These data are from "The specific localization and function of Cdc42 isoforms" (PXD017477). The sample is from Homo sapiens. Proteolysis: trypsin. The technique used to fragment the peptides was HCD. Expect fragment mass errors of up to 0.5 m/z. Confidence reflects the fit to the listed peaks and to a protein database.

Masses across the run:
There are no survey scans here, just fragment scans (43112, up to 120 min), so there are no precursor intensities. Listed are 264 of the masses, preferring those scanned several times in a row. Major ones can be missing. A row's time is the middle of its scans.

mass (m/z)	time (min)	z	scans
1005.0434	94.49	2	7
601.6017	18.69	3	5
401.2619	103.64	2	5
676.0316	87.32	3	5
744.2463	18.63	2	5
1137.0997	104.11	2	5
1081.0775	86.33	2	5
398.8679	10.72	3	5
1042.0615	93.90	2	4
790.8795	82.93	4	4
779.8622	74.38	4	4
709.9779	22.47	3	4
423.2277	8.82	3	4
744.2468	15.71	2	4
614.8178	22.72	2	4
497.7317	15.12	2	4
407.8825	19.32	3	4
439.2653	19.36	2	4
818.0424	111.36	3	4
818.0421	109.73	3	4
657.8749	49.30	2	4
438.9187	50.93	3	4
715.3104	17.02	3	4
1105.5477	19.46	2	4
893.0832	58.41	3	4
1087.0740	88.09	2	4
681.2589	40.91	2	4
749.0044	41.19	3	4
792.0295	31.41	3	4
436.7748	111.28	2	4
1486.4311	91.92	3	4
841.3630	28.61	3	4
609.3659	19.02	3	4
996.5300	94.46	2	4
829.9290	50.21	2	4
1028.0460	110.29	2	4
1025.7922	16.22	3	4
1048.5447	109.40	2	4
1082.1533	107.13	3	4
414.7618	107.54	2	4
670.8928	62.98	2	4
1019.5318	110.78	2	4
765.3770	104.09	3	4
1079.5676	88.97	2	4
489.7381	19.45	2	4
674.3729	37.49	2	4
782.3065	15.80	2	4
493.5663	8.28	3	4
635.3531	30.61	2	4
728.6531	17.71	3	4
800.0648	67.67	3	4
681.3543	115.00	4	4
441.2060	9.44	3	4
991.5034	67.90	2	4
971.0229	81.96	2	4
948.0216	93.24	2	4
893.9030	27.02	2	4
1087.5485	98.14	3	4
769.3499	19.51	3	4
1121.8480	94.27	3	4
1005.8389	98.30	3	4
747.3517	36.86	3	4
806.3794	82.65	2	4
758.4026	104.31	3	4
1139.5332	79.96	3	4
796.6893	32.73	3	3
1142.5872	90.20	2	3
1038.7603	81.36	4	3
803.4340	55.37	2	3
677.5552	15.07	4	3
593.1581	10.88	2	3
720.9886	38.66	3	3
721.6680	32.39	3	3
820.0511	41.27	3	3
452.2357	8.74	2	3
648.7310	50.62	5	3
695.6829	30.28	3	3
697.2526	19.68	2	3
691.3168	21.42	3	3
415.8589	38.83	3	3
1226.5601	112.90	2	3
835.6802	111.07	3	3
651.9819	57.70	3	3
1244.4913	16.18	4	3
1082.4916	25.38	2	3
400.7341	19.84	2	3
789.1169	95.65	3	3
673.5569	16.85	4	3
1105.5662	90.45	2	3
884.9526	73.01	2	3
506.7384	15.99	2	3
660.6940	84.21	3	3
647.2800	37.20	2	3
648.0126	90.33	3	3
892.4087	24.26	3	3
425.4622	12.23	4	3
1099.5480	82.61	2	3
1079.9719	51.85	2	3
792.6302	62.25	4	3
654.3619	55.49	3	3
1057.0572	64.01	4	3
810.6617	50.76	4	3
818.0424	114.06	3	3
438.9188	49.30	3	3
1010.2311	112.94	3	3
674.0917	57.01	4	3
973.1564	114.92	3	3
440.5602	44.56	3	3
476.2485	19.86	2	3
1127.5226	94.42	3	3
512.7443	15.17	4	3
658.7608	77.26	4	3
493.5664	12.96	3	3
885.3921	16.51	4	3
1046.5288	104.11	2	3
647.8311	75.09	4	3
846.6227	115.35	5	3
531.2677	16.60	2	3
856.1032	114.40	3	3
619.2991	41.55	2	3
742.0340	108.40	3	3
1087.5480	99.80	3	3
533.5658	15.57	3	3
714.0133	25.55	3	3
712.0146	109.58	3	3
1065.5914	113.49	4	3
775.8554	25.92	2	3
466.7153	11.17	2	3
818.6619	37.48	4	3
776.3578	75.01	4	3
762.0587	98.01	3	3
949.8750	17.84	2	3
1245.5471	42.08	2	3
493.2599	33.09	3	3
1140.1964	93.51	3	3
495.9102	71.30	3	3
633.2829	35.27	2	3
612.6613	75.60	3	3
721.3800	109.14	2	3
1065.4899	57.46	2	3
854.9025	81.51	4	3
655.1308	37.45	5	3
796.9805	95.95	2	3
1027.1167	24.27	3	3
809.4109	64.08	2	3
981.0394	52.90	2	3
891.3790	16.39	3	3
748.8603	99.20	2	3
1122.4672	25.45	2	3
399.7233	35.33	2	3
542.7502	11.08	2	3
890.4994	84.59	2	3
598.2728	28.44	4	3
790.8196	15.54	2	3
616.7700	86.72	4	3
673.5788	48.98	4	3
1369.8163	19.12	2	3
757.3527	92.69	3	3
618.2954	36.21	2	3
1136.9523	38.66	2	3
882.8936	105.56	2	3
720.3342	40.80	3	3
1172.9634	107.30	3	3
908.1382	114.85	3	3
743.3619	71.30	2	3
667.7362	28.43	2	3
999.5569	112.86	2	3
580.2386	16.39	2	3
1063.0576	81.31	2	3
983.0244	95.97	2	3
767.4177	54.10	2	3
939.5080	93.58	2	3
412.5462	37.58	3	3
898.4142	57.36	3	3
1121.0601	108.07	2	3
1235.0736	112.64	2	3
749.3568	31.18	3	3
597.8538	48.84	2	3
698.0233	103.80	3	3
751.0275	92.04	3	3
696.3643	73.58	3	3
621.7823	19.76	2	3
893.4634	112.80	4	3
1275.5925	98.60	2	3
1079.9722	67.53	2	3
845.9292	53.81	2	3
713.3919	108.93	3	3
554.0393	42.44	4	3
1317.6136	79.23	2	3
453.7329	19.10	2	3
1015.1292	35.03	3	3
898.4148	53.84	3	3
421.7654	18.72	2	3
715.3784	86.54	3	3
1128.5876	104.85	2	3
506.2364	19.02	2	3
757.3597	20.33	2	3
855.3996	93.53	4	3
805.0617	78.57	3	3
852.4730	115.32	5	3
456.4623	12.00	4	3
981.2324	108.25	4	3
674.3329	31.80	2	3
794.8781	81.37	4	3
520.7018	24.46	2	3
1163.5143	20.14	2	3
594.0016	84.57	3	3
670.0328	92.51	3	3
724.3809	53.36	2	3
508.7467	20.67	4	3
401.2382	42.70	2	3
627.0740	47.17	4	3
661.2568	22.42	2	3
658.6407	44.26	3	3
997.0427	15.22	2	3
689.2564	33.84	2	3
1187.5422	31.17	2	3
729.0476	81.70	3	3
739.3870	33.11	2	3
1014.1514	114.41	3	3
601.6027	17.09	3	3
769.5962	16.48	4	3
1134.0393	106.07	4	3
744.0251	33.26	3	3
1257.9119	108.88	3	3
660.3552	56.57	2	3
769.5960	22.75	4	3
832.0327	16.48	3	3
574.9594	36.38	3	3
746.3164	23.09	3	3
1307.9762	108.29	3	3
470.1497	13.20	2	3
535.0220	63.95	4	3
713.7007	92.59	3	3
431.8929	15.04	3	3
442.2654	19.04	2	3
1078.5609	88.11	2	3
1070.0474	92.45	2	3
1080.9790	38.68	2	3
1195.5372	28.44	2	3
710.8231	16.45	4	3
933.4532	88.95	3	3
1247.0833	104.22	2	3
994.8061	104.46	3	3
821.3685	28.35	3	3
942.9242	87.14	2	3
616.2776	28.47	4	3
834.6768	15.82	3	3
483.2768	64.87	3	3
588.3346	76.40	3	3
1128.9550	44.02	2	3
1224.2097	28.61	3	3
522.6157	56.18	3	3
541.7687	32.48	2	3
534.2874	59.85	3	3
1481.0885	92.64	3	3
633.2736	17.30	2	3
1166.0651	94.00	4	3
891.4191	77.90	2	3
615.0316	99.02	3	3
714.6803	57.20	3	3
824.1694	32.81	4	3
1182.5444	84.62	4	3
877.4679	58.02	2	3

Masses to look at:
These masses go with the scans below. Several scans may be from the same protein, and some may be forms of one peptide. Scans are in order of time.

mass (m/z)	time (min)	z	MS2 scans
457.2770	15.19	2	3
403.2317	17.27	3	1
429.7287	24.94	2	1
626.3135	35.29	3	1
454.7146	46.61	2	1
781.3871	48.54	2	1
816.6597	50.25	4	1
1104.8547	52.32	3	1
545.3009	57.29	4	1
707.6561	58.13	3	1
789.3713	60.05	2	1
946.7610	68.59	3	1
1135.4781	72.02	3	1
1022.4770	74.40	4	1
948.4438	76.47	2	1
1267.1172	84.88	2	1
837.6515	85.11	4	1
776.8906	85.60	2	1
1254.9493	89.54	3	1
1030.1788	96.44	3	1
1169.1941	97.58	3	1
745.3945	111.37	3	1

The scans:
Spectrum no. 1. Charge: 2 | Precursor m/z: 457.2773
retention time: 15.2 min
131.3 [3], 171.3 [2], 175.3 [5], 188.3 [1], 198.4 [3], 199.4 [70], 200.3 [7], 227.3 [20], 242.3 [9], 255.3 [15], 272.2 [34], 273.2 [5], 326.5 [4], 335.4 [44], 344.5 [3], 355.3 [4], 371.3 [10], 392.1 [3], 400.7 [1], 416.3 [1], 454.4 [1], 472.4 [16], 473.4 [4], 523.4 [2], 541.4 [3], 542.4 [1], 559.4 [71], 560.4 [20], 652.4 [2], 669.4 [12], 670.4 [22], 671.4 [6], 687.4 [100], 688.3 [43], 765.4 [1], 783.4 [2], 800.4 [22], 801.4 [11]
Annotation:
175.3  y_1
199.4  a_2
227.3  b_2
335.4  y_6-H2O++
344.5  y_6++
355.3  b_3
541.4  y_5-H2O
559.4  y_5
560.4  y_5 M+1
652.4  b_6
669.4  y_6-H2O
670.4  y_6-NH3
671.4  y_6-NH3 M+1
687.4  y_6
688.3  y_6 M+1
800.4  y_7
801.4  y_7 M+1
Candidates:
- IIKPEASR	secure
Protein: rRNA methyltransferase 2, mitochondrial (MRM2, Q9UI43)

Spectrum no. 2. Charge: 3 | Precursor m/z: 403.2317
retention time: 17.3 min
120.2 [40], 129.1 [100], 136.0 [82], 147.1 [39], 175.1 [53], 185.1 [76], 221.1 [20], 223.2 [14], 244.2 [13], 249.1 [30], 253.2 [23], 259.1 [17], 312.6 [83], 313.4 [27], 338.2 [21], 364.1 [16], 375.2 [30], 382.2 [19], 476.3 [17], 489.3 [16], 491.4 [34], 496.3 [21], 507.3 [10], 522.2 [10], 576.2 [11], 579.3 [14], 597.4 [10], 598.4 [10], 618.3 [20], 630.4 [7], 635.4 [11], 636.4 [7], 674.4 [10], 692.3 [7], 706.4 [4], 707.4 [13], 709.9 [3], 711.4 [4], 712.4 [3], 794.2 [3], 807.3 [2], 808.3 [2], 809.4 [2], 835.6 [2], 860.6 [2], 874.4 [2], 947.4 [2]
Annotation: -
Candidates: none found

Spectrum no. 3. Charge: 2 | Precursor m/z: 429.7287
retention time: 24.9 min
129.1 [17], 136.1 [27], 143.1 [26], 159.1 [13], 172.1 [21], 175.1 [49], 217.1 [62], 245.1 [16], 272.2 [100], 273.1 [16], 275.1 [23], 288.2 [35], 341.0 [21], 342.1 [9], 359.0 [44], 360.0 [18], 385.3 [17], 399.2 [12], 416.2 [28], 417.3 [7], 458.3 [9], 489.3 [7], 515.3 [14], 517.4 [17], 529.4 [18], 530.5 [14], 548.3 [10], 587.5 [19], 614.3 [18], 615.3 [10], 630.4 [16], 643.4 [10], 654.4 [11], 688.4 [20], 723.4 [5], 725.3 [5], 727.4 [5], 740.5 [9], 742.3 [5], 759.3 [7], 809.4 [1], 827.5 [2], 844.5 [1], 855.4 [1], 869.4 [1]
Annotation:
175.1  y_1
217.1  a_2
245.1  b_2
272.2  y_2
359.0  y_3
517.4  y_5
614.3  y_6
727.4  y_7
Candidates:
- MLPSASPR	uncertain
- MIINDPR	uncertain
Protein: Isoform 3 of E3 ubiquitin-protein ligase RNF170 (RNF170, Q96K19-3), if the peptide is right

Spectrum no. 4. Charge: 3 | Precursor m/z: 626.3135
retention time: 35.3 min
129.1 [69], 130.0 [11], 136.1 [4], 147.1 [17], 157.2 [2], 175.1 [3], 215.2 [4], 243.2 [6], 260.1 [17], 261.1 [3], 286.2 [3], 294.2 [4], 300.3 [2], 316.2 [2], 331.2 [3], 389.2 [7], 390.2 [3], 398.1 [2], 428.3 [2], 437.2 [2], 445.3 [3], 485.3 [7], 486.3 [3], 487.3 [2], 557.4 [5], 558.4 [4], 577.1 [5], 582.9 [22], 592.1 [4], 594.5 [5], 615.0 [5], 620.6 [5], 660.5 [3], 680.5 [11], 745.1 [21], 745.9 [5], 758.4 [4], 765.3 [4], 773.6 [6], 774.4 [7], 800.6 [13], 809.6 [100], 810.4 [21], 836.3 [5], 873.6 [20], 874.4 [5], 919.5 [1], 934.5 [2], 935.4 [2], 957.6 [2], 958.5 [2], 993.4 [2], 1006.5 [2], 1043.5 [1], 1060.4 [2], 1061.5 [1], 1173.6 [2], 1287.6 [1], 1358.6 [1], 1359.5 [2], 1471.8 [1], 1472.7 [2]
Annotation:
129.1  y_1-H2O
147.1  y_1
260.1  y_2 or b_2
331.2  y_3
389.2  b_3
390.2  b_3 M+1
428.3  y_4-NH3
445.3  y_4
557.4  y_10++
582.9  y_15+++
615.0  y_11++
660.5  b_11++
680.5  y_12++
745.1  y_13++
758.4  y_7
800.6  b_14-H2O++ or y_14-H2O++
809.6  y_14++ or b_14++
873.6  y_15++
957.6  y_9
Candidates:
- MKEEMDRAQAELNALK	secure
Protein: Tumor susceptibility gene 101 protein (TSG101, Q99816)

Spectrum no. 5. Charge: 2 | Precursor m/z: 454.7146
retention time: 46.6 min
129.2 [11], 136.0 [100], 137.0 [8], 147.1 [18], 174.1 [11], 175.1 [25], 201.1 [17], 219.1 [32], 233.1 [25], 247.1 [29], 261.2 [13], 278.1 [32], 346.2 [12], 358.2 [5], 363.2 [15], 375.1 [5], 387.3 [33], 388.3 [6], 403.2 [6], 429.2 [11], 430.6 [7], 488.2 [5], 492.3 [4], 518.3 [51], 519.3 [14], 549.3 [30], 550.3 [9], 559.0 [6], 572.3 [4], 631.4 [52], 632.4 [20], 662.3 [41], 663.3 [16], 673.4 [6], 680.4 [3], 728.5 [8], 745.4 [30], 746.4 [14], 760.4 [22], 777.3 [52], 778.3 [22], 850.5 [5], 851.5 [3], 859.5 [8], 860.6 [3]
Annotation:
129.2  y_1-H2O
147.1  y_1
219.1  a_2
247.1  b_2
346.2  y_3-NH3
363.2  y_3
492.3  y_4
549.3  y_5
550.3  y_5 M+1
662.3  y_6
663.3  y_6 M+1
760.4  y_7-NH3
777.3  y_7
778.3  y_7 M+1
Candidates:
- MDLGECLK	probable
Protein: Putative RNA-binding protein Luc7-like 2 (LUC7L2, Q9Y383)

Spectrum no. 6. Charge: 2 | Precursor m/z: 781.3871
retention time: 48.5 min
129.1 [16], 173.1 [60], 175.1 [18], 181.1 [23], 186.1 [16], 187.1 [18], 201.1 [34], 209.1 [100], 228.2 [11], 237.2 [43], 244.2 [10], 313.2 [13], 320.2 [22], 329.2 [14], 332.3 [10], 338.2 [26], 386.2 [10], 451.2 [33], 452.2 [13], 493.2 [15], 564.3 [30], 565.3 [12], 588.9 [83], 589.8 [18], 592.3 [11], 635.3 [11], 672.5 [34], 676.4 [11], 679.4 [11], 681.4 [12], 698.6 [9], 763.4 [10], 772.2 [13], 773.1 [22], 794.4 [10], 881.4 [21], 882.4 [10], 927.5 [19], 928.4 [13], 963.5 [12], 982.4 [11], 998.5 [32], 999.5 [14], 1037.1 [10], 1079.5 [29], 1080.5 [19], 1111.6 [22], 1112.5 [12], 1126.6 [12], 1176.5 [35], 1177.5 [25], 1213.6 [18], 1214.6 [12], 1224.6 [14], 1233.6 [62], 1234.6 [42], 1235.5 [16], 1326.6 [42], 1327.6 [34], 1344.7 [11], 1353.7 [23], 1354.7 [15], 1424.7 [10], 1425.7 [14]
Annotation:
129.1  y_1-H2O
181.1  a_2
209.1  b_2
320.2  b_3-H2O
338.2  b_3
451.2  b_4
452.2  b_4 M+1
493.2  y_4
564.3  b_5
565.3  b_5 M+1
592.3  y_5
635.3  b_6
772.2  prec-H2O++
927.5  y_8
928.4  y_8 M+1
998.5  y_9
999.5  y_9 M+1
1111.6  y_10
1112.5  y_10 M+1
1224.6  y_11
1353.7  y_12
1354.7  y_12 M+1
1424.7  y_13
Candidates:
- HAELIASTFVDQCK	probable
Protein: Ataxin-10 (ATXN10, Q9UBB4)

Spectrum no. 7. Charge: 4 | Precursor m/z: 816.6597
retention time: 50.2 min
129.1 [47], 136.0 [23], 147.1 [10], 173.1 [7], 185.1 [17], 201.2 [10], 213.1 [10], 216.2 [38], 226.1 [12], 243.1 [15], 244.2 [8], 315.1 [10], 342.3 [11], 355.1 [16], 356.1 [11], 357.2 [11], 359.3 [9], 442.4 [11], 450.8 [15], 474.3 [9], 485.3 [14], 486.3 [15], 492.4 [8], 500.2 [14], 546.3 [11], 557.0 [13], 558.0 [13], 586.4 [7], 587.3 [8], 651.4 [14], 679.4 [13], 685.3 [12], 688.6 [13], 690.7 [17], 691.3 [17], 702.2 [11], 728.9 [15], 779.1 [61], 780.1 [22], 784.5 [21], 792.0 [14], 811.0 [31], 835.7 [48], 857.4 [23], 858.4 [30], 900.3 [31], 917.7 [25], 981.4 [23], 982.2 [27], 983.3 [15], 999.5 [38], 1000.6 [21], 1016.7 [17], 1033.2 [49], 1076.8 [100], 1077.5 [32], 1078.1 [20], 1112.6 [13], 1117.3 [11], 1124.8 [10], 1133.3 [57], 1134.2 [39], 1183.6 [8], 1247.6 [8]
Annotation:
129.1  y_1-H2O
136.0  Y immonium
147.1  y_1
216.2  b_2
243.1  y_2-NH3
342.3  y_3-NH3
359.3  y_3
442.4  b_4
450.8  b_8++
474.3  y_4
500.2  b_9++
557.0  b_10++
779.1  y_13++
835.7  y_14++
857.4  y_7-NH3
900.3  b_8
981.4  y_16++ or b_9-H2O
999.5  b_9
1000.6  b_9 M+1
1033.2  y_17++
1076.8  y_18++
1112.6  b_10
1133.3  y_19++
Candidates:
- SKPESNEQVLSCEYITLNEPKREDDVIK	probable
Protein: Pseudouridylate synthase TRUB1 (TRUB1, Q8WWH5)

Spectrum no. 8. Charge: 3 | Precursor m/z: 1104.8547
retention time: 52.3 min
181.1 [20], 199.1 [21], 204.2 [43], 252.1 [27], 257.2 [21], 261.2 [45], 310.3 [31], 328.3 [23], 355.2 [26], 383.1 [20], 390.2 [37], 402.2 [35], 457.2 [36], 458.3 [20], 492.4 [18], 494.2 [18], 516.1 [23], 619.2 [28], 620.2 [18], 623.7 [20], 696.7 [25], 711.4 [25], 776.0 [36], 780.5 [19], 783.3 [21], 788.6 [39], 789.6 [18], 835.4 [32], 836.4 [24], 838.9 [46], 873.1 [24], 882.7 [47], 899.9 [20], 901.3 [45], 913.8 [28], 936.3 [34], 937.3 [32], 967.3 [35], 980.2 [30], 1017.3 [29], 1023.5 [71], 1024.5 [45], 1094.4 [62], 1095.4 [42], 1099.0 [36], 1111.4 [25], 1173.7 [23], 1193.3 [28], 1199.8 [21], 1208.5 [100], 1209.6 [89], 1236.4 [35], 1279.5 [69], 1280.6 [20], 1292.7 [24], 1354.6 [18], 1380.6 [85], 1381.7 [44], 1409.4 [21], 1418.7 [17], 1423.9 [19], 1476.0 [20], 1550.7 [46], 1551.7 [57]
Annotation:
199.1  a_2
204.2  y_2
261.2  y_3
310.3  y_6++
355.2  b_3
390.2  y_4
492.4  b_4
619.2  y_6
711.4  b_13++
776.0  b_14++
783.3  y_16++
835.4  y_8
873.1  y_18-H2O++
936.3  y_9
967.3  b_18++
1017.3  b_19++
1023.5  y_10
1024.5  y_10 M+1
1094.4  b_10
1095.4  b_10 M+1
1099.0  prec-H2O+++
1208.5  y_12
1209.6  y_12 M+1
1279.5  y_13
1280.6  y_13 M+1
1292.7  b_12
1380.6  y_14
1381.7  y_14 M+1
1550.7  b_14
Candidates:
- LLQHPSICSDPTEEPTALTAGQSTSETQEGGK	probable
Protein: Tyrosine-protein kinase ABL2 (ABL2, P42684)

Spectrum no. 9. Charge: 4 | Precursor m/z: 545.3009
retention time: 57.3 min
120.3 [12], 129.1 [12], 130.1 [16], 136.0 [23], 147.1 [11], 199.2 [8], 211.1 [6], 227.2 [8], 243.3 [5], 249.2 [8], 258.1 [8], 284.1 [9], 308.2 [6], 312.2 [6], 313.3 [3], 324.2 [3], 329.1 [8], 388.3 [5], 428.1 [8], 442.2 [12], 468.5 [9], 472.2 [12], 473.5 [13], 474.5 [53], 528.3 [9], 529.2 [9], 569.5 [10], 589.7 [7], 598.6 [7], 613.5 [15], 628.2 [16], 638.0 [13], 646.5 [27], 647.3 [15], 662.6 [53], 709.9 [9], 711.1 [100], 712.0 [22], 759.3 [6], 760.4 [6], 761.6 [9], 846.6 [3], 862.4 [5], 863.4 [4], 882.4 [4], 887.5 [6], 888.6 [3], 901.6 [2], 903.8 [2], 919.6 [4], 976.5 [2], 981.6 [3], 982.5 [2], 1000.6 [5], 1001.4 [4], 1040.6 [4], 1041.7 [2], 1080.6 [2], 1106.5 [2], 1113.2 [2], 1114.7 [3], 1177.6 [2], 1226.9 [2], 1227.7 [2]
Annotation:
129.1  y_1-H2O
130.1  y_1-NH3
147.1  y_1
211.1  y_3++
284.1  y_2
312.2  b_3
442.2  y_11+++
474.5  y_12+++
628.2  b_6-NH3
646.5  b_12++
662.6  y_11++
711.1  y_12++
887.5  y_7
888.6  y_7 M+1
1000.6  y_8
1001.4  y_8 M+1
1226.9  y_10
Candidates:
- (-17.03)-QEAVSM(+15.99)IPPLLLNVRPHHK	secure
Protein: RNA cytosine C(5)-methyltransferase NSUN2 (NSUN2, Q08J23)

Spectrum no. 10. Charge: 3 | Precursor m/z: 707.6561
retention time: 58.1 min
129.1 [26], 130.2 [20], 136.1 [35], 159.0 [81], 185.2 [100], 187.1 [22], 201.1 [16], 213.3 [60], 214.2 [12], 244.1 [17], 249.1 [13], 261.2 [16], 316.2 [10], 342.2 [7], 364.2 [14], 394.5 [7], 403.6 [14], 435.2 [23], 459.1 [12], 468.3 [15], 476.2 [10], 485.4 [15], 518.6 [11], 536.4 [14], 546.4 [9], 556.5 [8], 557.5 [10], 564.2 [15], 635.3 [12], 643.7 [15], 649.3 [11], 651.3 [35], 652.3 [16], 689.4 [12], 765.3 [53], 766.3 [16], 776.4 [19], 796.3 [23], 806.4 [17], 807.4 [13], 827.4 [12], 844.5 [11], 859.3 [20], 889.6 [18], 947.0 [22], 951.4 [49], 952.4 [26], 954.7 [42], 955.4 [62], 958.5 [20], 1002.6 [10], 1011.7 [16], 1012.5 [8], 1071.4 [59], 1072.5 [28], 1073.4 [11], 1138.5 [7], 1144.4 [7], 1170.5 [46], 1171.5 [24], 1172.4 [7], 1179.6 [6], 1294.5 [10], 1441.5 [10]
Annotation:
129.1  y_1-H2O
159.0  W immonium
185.2  a_2
213.3  b_2
244.1  y_2-NH3
261.2  y_2
316.2  a_3
364.2  y_3
435.2  y_4
476.2  y_8++
536.4  b_9++
564.2  y_5
651.3  y_6
652.3  y_6 M+1
765.3  y_7
766.3  y_7 M+1
827.4  b_7
889.6  y_15++
951.4  y_8
952.4  y_8 M+1
954.7  y_16++
1002.6  y_17-H2O++
1011.7  y_17++
1071.4  b_9
1072.5  b_9 M+1
1170.5  b_10
1171.5  b_10 M+1
1179.6  y_10
1294.5  y_11
1441.5  y_12
Candidates:
- VLMAQHFDEVWNSEACNK	probable
Protein: ATP-dependent DNA helicase Q1 (RECQL, P46063)

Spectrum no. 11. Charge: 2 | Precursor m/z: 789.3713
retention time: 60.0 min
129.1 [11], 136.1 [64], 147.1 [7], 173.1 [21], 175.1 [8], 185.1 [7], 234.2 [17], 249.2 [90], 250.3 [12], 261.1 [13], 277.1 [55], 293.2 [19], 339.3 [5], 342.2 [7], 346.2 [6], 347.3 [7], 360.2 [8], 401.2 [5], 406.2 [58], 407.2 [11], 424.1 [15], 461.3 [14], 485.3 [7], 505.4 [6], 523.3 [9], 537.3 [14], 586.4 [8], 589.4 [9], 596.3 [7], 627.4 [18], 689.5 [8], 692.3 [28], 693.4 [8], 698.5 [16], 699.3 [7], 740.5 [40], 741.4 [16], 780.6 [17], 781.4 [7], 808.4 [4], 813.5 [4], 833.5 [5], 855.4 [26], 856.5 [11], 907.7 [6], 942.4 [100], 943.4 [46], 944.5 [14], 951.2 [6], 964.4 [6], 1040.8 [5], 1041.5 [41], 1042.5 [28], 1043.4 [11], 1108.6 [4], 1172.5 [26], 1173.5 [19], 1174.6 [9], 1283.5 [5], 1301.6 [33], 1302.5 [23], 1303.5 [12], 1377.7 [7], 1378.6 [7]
Annotation:
129.1  y_1-H2O
136.1  Y immonium
147.1  y_1
234.2  y_2
249.2  a_2
277.1  b_2
347.3  y_3
406.2  b_3
407.2  b_3 M+1
461.3  y_4
537.3  b_4
589.4  y_5
692.3  y_6
693.4  y_6 M+1
780.6  prec-H2O++
855.4  y_7
856.5  y_7 M+1
942.4  y_8
943.4  y_8 M+1
1041.5  y_9
1042.5  y_9 M+1
1172.5  y_10
1173.5  y_10 M+1
1283.5  y_11-H2O
1301.6  y_11
1302.5  y_11 M+1
Candidates:
- LYEMVSYCQNISK	probable
Protein: ATP-dependent DNA helicase Q1 (RECQL, P46063)

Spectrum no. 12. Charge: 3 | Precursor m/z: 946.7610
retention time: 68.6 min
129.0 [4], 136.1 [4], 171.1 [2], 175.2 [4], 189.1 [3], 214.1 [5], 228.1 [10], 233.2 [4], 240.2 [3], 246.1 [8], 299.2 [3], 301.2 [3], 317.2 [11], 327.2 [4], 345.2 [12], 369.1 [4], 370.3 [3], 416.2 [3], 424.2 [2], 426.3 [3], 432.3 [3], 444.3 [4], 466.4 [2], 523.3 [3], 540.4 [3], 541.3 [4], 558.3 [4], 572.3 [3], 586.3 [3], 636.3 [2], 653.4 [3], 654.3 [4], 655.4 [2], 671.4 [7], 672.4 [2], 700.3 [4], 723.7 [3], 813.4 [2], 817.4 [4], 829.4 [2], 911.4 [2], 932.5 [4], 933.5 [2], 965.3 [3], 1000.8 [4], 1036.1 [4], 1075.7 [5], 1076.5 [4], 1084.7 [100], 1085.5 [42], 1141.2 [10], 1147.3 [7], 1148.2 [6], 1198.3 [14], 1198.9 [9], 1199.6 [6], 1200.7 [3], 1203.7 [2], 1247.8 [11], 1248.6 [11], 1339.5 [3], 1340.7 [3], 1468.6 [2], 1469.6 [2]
Annotation:
136.1  Y immonium
171.1  b_2-H2O
175.2  y_1
189.1  b_2
228.1  b_3-H2O
246.1  b_3
317.2  a_4
327.2  b_4-H2O
345.2  b_4
416.2  a_5
426.3  b_5-H2O
432.3  y_3
444.3  b_5
540.4  b_6-H2O
541.3  b_6-NH3
558.3  b_6
653.4  b_7-H2O
654.3  b_7-NH3
817.4  y_7
932.5  y_8
933.5  y_8 M+1
1036.1  y_18++
1084.7  y_19++
1141.2  y_20++
1198.3  y_21++
1247.8  y_22++
1339.5  y_11
1340.7  y_11 M+1
1468.6  y_12
1469.6  y_12 M+1
Candidates:
- STGVVNIPAAECLDEYEDDEAGQKER	probable
Protein: PRKC apoptosis WT1 regulator protein (PAWR, Q96IZ0)

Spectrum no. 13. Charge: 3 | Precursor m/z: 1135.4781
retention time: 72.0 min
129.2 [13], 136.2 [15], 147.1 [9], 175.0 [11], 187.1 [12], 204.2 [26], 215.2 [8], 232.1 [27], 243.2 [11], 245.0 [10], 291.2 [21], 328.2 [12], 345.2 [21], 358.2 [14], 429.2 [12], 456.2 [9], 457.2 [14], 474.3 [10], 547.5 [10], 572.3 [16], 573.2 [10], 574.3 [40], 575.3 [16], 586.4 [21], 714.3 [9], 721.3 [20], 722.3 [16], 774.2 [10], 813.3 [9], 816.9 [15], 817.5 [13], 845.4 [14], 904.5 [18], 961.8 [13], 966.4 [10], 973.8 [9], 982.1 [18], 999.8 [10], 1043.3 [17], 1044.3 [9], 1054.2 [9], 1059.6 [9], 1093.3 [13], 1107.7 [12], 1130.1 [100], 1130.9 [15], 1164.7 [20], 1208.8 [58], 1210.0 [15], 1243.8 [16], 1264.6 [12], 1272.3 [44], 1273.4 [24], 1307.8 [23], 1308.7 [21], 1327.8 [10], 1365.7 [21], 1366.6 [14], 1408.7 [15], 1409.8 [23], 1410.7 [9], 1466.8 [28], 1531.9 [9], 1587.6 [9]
Annotation:
129.2  y_1-H2O
136.2  Y immonium
147.1  y_1
204.2  y_2
232.1  b_2
291.2  y_3
328.2  b_3-NH3
345.2  b_3
456.2  b_4-H2O
457.2  b_4-NH3
474.3  b_4
547.5  y_9++
574.3  y_5
575.3  y_5 M+1
721.3  y_6
816.9  y_14++
845.4  b_8-NH3
961.8  y_17++ or b_19-H2O++
1043.3  y_18++
1107.7  y_19++
1164.7  y_20++
1243.8  y_22++
1272.3  y_23++
1307.8  y_24++
1408.7  y_26++
1587.6  y_29++
Candidates:
- QCLEDSDAGASNEYDSSPAAWNKEDFPWSGK	probable
Protein: ATP-dependent DNA helicase Q1 (RECQL, P46063)

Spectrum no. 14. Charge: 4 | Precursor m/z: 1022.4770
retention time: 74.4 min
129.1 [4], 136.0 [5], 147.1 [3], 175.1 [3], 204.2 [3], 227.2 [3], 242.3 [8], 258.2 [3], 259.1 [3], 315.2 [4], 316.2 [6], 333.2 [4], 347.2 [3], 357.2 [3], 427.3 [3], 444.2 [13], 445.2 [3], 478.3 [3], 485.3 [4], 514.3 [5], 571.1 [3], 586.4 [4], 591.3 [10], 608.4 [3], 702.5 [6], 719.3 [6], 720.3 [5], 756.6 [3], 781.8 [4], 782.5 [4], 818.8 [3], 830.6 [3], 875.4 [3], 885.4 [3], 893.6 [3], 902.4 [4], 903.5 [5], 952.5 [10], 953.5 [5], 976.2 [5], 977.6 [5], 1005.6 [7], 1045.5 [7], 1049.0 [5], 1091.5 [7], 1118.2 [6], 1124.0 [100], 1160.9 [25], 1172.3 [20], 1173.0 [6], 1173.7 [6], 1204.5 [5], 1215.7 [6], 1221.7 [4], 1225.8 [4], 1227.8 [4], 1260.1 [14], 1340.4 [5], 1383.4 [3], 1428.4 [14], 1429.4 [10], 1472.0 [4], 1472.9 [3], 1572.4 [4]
Annotation:
316.2  b_3
444.2  b_4
445.2  b_4 M+1
591.3  b_5
719.3  b_6
756.6  y_13++
885.4  y_8-NH3
902.4  y_8
952.5  y_25+++
1045.5  y_18++
1124.0  y_20++
1172.3  y_21++
1428.4  y_25++
1472.0  y_26++
Candidates:
- SDLQFQPEEASPWTQPGVHGPWTELETHGSQTQPER	probable
Protein: Inositol-trisphosphate 3-kinase C (ITPKC, Q96DU7)

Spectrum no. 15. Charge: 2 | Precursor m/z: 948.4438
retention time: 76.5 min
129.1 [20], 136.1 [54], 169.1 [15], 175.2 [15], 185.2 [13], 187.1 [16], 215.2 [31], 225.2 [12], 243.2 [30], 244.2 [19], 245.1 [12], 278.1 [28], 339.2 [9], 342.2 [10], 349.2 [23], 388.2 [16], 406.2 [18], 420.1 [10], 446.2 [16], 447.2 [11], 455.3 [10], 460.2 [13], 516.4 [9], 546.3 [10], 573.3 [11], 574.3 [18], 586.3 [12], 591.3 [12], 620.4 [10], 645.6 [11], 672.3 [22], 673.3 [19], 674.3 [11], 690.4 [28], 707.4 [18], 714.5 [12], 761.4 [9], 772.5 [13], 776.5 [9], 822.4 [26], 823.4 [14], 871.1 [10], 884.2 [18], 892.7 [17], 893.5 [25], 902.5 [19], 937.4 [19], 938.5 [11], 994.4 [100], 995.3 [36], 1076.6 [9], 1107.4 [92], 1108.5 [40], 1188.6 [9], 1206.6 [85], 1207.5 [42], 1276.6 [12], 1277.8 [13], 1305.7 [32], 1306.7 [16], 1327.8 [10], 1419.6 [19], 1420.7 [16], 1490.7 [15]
Annotation:
136.1  Y immonium
175.2  y_1
215.2  a_2
225.2  b_2-H2O
243.2  b_2
278.1  y_2
388.2  b_3-H2O
406.2  b_3
460.2  b_4-NH3 or y_8-H2O++
573.3  b_5-H2O
574.3  b_5-NH3
591.3  b_5
620.4  y_5
672.3  b_6-H2O
690.4  b_6
707.4  y_6
761.4  a_7
772.5  b_7-NH3
822.4  y_7
823.4  y_7 M+1
884.2  y_16++
902.5  b_8
937.4  y_8
938.5  y_8 M+1
994.4  y_9
995.3  y_9 M+1
1107.4  y_10
1108.5  y_10 M+1
1188.6  y_11-H2O
1206.6  y_11
1207.5  y_11 M+1
1276.6  b_12
1305.7  y_12
1306.7  y_12 M+1
1419.6  y_13
1420.7  y_13 M+1
1490.7  y_14
Candidates:
- ELYANVVLGDDSLNDCR	probable
Protein: E3 ubiquitin-protein ligase UHRF1 (UHRF1, Q96T88)

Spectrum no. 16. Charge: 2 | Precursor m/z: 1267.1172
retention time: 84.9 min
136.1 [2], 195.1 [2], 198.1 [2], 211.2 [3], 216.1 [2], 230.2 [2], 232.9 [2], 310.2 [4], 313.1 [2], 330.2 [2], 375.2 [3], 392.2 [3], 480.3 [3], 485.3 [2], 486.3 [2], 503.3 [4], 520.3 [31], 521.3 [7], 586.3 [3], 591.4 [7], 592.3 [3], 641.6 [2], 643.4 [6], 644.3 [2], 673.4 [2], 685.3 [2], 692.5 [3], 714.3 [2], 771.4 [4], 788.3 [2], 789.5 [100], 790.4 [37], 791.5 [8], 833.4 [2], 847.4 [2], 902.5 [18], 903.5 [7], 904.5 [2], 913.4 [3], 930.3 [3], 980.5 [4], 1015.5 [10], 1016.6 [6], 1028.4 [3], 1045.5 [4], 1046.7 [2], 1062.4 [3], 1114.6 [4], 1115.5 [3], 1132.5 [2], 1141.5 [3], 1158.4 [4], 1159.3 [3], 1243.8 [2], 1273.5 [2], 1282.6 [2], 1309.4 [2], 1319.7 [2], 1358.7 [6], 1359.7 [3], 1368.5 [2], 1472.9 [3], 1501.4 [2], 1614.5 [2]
Annotation:
136.1  Y immonium
310.2  y_2
375.2  b_3
520.3  y_4
521.3  y_4 M+1
591.4  y_5
592.3  y_5 M+1
692.5  y_6
771.4  y_7-H2O
789.5  y_7
790.4  y_7 M+1
833.4  b_7
902.5  y_8
903.5  y_8 M+1
930.3  b_8-NH3
1015.5  y_9
1016.6  y_9 M+1
1045.5  b_9-NH3
1046.7  b_9-NH3 M+1
1062.4  b_9
1114.6  y_10
1115.5  y_10 M+1
1158.4  b_10-NH3
1159.3  b_10-NH3 M+1
1243.8  y_11
1273.5  b_11-NH3
1358.7  y_12
1359.7  y_12 M+1
Candidates:
- MENQSENNDIDEVIIPTAPLYK	probable
Protein: Tumor susceptibility gene 101 protein (TSG101, Q99816)

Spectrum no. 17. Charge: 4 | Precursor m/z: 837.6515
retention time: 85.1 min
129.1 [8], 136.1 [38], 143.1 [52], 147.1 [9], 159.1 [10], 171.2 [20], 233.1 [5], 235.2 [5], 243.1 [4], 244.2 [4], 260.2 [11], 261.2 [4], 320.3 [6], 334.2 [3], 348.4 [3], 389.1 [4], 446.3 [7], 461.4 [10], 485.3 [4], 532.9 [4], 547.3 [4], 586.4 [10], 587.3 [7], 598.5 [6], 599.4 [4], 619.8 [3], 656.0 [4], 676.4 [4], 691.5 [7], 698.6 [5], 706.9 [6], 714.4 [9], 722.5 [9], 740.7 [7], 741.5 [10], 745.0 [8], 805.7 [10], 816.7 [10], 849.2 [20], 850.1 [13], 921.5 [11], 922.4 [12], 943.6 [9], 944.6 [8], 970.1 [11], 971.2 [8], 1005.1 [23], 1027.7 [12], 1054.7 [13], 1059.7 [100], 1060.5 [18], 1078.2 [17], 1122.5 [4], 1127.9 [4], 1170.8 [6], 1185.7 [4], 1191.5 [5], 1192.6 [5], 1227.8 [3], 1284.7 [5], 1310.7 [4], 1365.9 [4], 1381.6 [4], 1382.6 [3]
Annotation:
129.1  y_1-H2O
136.1  Y immonium
143.1  a_2
147.1  y_1
159.1  W immonium
171.2  b_2
243.1  y_2-NH3
260.2  y_2
334.2  b_3
446.3  y_3
598.5  y_9++
656.0  y_10++
691.5  y_11++
722.5  y_5
805.7  y_13++
849.2  y_14++
970.1  y_16++
1027.7  y_17++
1059.7  y_27+++
1078.2  y_18++
1127.9  y_19++
1191.5  b_22++
1227.8  y_21-H2O++
1310.7  y_10
Candidates:
- AVYCIIGRCDVTDNQSEVADKTEDYLWLK	probable
Protein: Nuclear pore complex protein Nup93 (NUP93, Q8N1F7)

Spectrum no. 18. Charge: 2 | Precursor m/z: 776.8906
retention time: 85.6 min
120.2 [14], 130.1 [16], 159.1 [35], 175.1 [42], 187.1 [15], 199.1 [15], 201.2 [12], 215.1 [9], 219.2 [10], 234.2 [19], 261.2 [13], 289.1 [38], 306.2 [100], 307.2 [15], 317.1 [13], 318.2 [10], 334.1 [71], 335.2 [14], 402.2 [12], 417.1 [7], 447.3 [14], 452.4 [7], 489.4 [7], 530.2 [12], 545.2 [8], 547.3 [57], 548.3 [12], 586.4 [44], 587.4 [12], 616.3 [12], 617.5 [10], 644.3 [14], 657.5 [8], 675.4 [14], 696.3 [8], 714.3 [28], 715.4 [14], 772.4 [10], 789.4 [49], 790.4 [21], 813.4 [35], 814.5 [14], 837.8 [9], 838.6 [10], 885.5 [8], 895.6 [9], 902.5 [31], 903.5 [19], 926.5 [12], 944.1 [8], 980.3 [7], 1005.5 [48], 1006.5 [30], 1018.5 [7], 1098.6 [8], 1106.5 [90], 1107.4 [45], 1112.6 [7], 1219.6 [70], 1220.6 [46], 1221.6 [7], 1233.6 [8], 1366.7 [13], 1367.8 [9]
Annotation:
120.2  F immonium
175.1  y_1
306.2  a_2
317.1  b_2-NH3
334.1  b_2
447.3  b_3
530.2  b_4-H2O or y_4-NH3
547.3  y_4
548.3  b_4
675.4  y_5
772.4  y_6-NH3
789.4  y_6
790.4  y_6 M+1
885.5  y_7-NH3
902.5  y_7
903.5  y_7 M+1
1005.5  y_8
1106.5  y_9
1107.4  y_9 M+1
1219.6  y_10
1220.6  y_10 M+1
1366.7  y_11
1367.8  y_11 M+1
Candidates:
- WFLTCINQPQFR	probable
Protein: Elongation factor 1-gamma (EEF1G, P26641)

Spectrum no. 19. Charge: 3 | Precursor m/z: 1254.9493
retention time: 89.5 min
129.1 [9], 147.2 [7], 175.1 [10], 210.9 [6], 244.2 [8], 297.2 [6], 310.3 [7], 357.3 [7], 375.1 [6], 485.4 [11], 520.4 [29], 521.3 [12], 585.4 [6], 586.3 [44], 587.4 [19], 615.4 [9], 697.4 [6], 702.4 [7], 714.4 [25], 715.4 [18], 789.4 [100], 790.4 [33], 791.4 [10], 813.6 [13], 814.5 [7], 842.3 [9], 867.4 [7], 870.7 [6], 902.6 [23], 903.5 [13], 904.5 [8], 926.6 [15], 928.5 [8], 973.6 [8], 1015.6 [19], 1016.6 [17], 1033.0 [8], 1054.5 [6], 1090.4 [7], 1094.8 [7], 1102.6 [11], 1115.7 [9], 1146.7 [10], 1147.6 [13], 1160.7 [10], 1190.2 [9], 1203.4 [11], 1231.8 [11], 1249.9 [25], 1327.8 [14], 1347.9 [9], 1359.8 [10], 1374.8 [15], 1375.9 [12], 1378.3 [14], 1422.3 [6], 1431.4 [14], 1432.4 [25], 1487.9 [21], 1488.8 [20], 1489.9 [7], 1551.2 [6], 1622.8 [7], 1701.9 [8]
Against scan 16, the neutral mass is about 1229.61 Da heavier. The peaks in common include scan 16's y_2, y_4, y_8 and y_9.
Annotation:
129.1  y_1-H2O
147.2  y_1
244.2  b_2
310.3  y_2
520.4  y_4
521.3  y_4 M+1
615.4  b_5
702.4  b_6
789.4  b_7 or y_7
902.6  y_8
903.5  y_8 M+1
973.6  b_9
1015.6  y_9
1102.6  b_10
1146.7  b_20++
1203.4  b_21++
1374.8  b_24++
1422.3  b_25-H2O++
1431.4  b_25++
1487.9  y_26++ or b_26++
Candidates:
- KDEELSSALEKMENQSENNDIDEVIIPTAPLYK	probable
Protein: Tumor susceptibility gene 101 protein (TSG101, Q99816)

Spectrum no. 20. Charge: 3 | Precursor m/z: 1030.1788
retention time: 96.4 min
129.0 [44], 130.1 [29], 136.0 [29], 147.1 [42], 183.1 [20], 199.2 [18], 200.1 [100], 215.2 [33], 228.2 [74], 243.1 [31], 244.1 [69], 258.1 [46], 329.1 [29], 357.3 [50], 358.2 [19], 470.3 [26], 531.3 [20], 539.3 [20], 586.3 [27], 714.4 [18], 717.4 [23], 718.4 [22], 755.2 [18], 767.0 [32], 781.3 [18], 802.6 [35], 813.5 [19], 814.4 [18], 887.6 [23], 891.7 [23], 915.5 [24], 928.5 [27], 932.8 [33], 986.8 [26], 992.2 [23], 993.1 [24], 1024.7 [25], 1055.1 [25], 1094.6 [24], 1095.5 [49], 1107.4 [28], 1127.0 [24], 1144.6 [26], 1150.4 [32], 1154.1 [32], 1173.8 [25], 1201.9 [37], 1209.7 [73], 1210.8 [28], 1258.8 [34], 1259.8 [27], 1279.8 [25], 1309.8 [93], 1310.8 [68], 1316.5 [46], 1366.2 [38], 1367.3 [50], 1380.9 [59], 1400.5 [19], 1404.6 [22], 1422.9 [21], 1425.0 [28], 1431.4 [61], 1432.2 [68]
Annotation:
129.0  y_1-H2O
147.1  y_1
200.1  a_2
228.2  b_2
329.1  b_3
531.3  y_5
717.4  y_7
767.0  y_14++
802.6  y_15++
813.5  y_8-NH3
887.6  y_9
915.5  y_17++
992.2  y_27+++
1094.6  y_20++
1144.6  y_11 or b_10
1201.9  y_22++
1258.8  y_23++
1279.8  b_23++
1316.5  y_24++
1380.9  y_25++
1404.6  y_13
1431.4  y_26++
Candidates:
- NLTEDNSQNQDLIAKMEEQGLADASLLK	secure
Protein: Ataxin-10 (ATXN10, Q9UBB4)

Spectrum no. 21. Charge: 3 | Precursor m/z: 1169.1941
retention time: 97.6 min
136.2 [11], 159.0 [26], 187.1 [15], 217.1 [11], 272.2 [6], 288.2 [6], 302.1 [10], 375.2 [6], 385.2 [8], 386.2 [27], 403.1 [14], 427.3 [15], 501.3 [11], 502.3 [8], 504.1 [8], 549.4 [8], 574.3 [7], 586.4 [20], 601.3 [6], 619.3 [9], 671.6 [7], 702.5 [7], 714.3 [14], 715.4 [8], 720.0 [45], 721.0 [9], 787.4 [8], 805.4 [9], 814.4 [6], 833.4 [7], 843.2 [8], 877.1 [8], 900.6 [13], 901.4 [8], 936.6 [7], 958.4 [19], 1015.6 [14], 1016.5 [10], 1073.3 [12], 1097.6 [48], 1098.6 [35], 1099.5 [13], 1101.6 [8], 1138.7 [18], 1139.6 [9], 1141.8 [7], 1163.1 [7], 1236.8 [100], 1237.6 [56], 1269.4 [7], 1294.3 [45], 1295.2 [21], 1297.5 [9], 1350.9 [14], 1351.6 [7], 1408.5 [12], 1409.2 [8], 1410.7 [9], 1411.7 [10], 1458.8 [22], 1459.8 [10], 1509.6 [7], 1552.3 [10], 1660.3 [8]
Annotation:
136.2  Y immonium
159.0  a_2
187.1  b_2
272.2  y_2
302.1  b_3
375.2  a_4
385.2  b_4-H2O
386.2  y_4
403.1  b_4
501.3  y_5
720.0  y_13++
787.4  b_8-H2O
805.4  b_8
843.2  y_15++
900.6  y_16++
958.4  y_17++
1015.6  y_18++ or b_10-H2O
1073.3  y_19++
1138.7  y_20++
1163.1  prec-H2O+++
1236.8  y_22++
1294.3  y_23++
1350.9  y_24++
1408.5  y_25++
1458.8  y_26++
Candidates:
- SVDTGETDIDPVMDDDDVFPPYVLRPDDGGPR picked at isotope +1	outside chance
Protein: Endoribonuclease Dicer (DICER1, Q9UPY3), if the peptide is right

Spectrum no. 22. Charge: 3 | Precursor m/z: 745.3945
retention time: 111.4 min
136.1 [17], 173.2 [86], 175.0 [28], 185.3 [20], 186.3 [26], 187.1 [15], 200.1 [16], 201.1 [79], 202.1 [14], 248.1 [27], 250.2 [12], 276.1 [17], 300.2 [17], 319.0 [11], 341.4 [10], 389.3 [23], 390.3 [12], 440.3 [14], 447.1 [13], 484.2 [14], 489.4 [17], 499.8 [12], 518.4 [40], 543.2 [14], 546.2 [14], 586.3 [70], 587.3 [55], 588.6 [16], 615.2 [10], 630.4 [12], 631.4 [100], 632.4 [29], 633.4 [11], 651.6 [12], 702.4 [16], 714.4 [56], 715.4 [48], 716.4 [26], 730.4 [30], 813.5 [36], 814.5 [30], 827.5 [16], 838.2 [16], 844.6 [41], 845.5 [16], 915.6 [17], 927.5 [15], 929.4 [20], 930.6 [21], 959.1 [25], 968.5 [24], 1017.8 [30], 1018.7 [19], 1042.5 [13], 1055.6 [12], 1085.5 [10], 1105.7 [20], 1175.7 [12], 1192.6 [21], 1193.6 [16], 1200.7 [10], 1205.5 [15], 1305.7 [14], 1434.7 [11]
Annotation:
173.2  a_2
175.0  y_1
201.1  b_2
276.1  y_2
300.2  b_3
389.3  y_3
484.2  b_5-H2O
518.4  y_4
615.2  b_6
631.4  y_5
632.4  y_5 M+1
730.4  y_6
827.5  y_7-NH3
844.6  y_7
845.5  y_7 M+1
915.6  y_8
929.4  b_9
959.1  y_18-H2O++
968.5  y_18++
1017.8  y_19++
1042.5  b_10
1105.7  y_10
1192.6  y_11
1193.6  y_11 M+1
1305.7  y_12
1434.7  y_13
Candidates:
- SLVSDIGKELSSCANVLELTR	probable
Protein: Pseudouridylate synthase TRUB1 (TRUB1, Q8WWH5)

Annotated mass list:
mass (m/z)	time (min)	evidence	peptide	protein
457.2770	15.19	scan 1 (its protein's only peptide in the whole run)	IIKPEASR	MRM2 (rests on one peptide)
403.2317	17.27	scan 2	not assigned	-
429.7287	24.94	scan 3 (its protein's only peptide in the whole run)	MLPSASPR (uncertain)	RNF170, if the peptide is right (rests on one peptide)
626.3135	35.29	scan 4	MKEEMDRAQAELNALK	TSG101
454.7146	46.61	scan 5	MDLGECLK	LUC7L2
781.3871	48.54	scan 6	HAELIASTFVDQCK	ATXN10
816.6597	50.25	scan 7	SKPESNEQVLSCEYITLNEPKREDDVIK	TRUB1
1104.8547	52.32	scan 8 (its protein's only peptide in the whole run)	LLQHPSICSDPTEEPTALTAGQSTSETQEGGK	ABL2 (rests on one peptide)
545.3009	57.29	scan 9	(-17.03)-QEAVSM(+15.99)IPPLLLNVRPHHK	NSUN2
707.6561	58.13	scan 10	VLMAQHFDEVWNSEACNK	RECQL
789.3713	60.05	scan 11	LYEMVSYCQNISK	RECQL
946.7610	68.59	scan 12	STGVVNIPAAECLDEYEDDEAGQKER	PAWR
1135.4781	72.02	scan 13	QCLEDSDAGASNEYDSSPAAWNKEDFPWSGK	RECQL
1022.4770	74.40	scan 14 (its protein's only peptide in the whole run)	SDLQFQPEEASPWTQPGVHGPWTELETHGSQTQPER	ITPKC (rests on one peptide)
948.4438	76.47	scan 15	ELYANVVLGDDSLNDCR	UHRF1
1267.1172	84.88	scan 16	MENQSENNDIDEVIIPTAPLYK	TSG101
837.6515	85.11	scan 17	AVYCIIGRCDVTDNQSEVADKTEDYLWLK	NUP93
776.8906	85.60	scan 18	WFLTCINQPQFR	EEF1G
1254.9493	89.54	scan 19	KDEELSSALEKMENQSENNDIDEVIIPTAPLYK	TSG101
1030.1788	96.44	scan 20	NLTEDNSQNQDLIAKMEEQGLADASLLK	ATXN10
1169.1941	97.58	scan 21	SVDTGETDIDPVMDDDDVFPPYVLRPDDGGPR picked at isotope +1 (only a guess)	DICER1, if the peptide is right
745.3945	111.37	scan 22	SLVSDIGKELSSCANVLELTR	TRUB1

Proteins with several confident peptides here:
- Scans 4, 16 and 19: 3 peptides of Tumor susceptibility gene 101 protein (TSG101, Q99816). These scans cover residues 242-257 and 294-326 of its 390 residues.
- Scans 6 and 20: 2 peptides of Ataxin-10 (ATXN10, Q9UBB4). These scans cover residues 271-284 and 424-451 of its 475 residues.
- Scans 7 and 22: 2 peptides of Pseudouridylate synthase TRUB1 (TRUB1, Q8WWH5). These scans cover residues 257-277 and 320-347 of its 349 residues.
- Scans 10, 11 and 13: 3 peptides of ATP-dependent DNA helicase Q1 (RECQL, P46063). These scans cover residues 48-78, 440-452 and 456-473 of its 649 residues.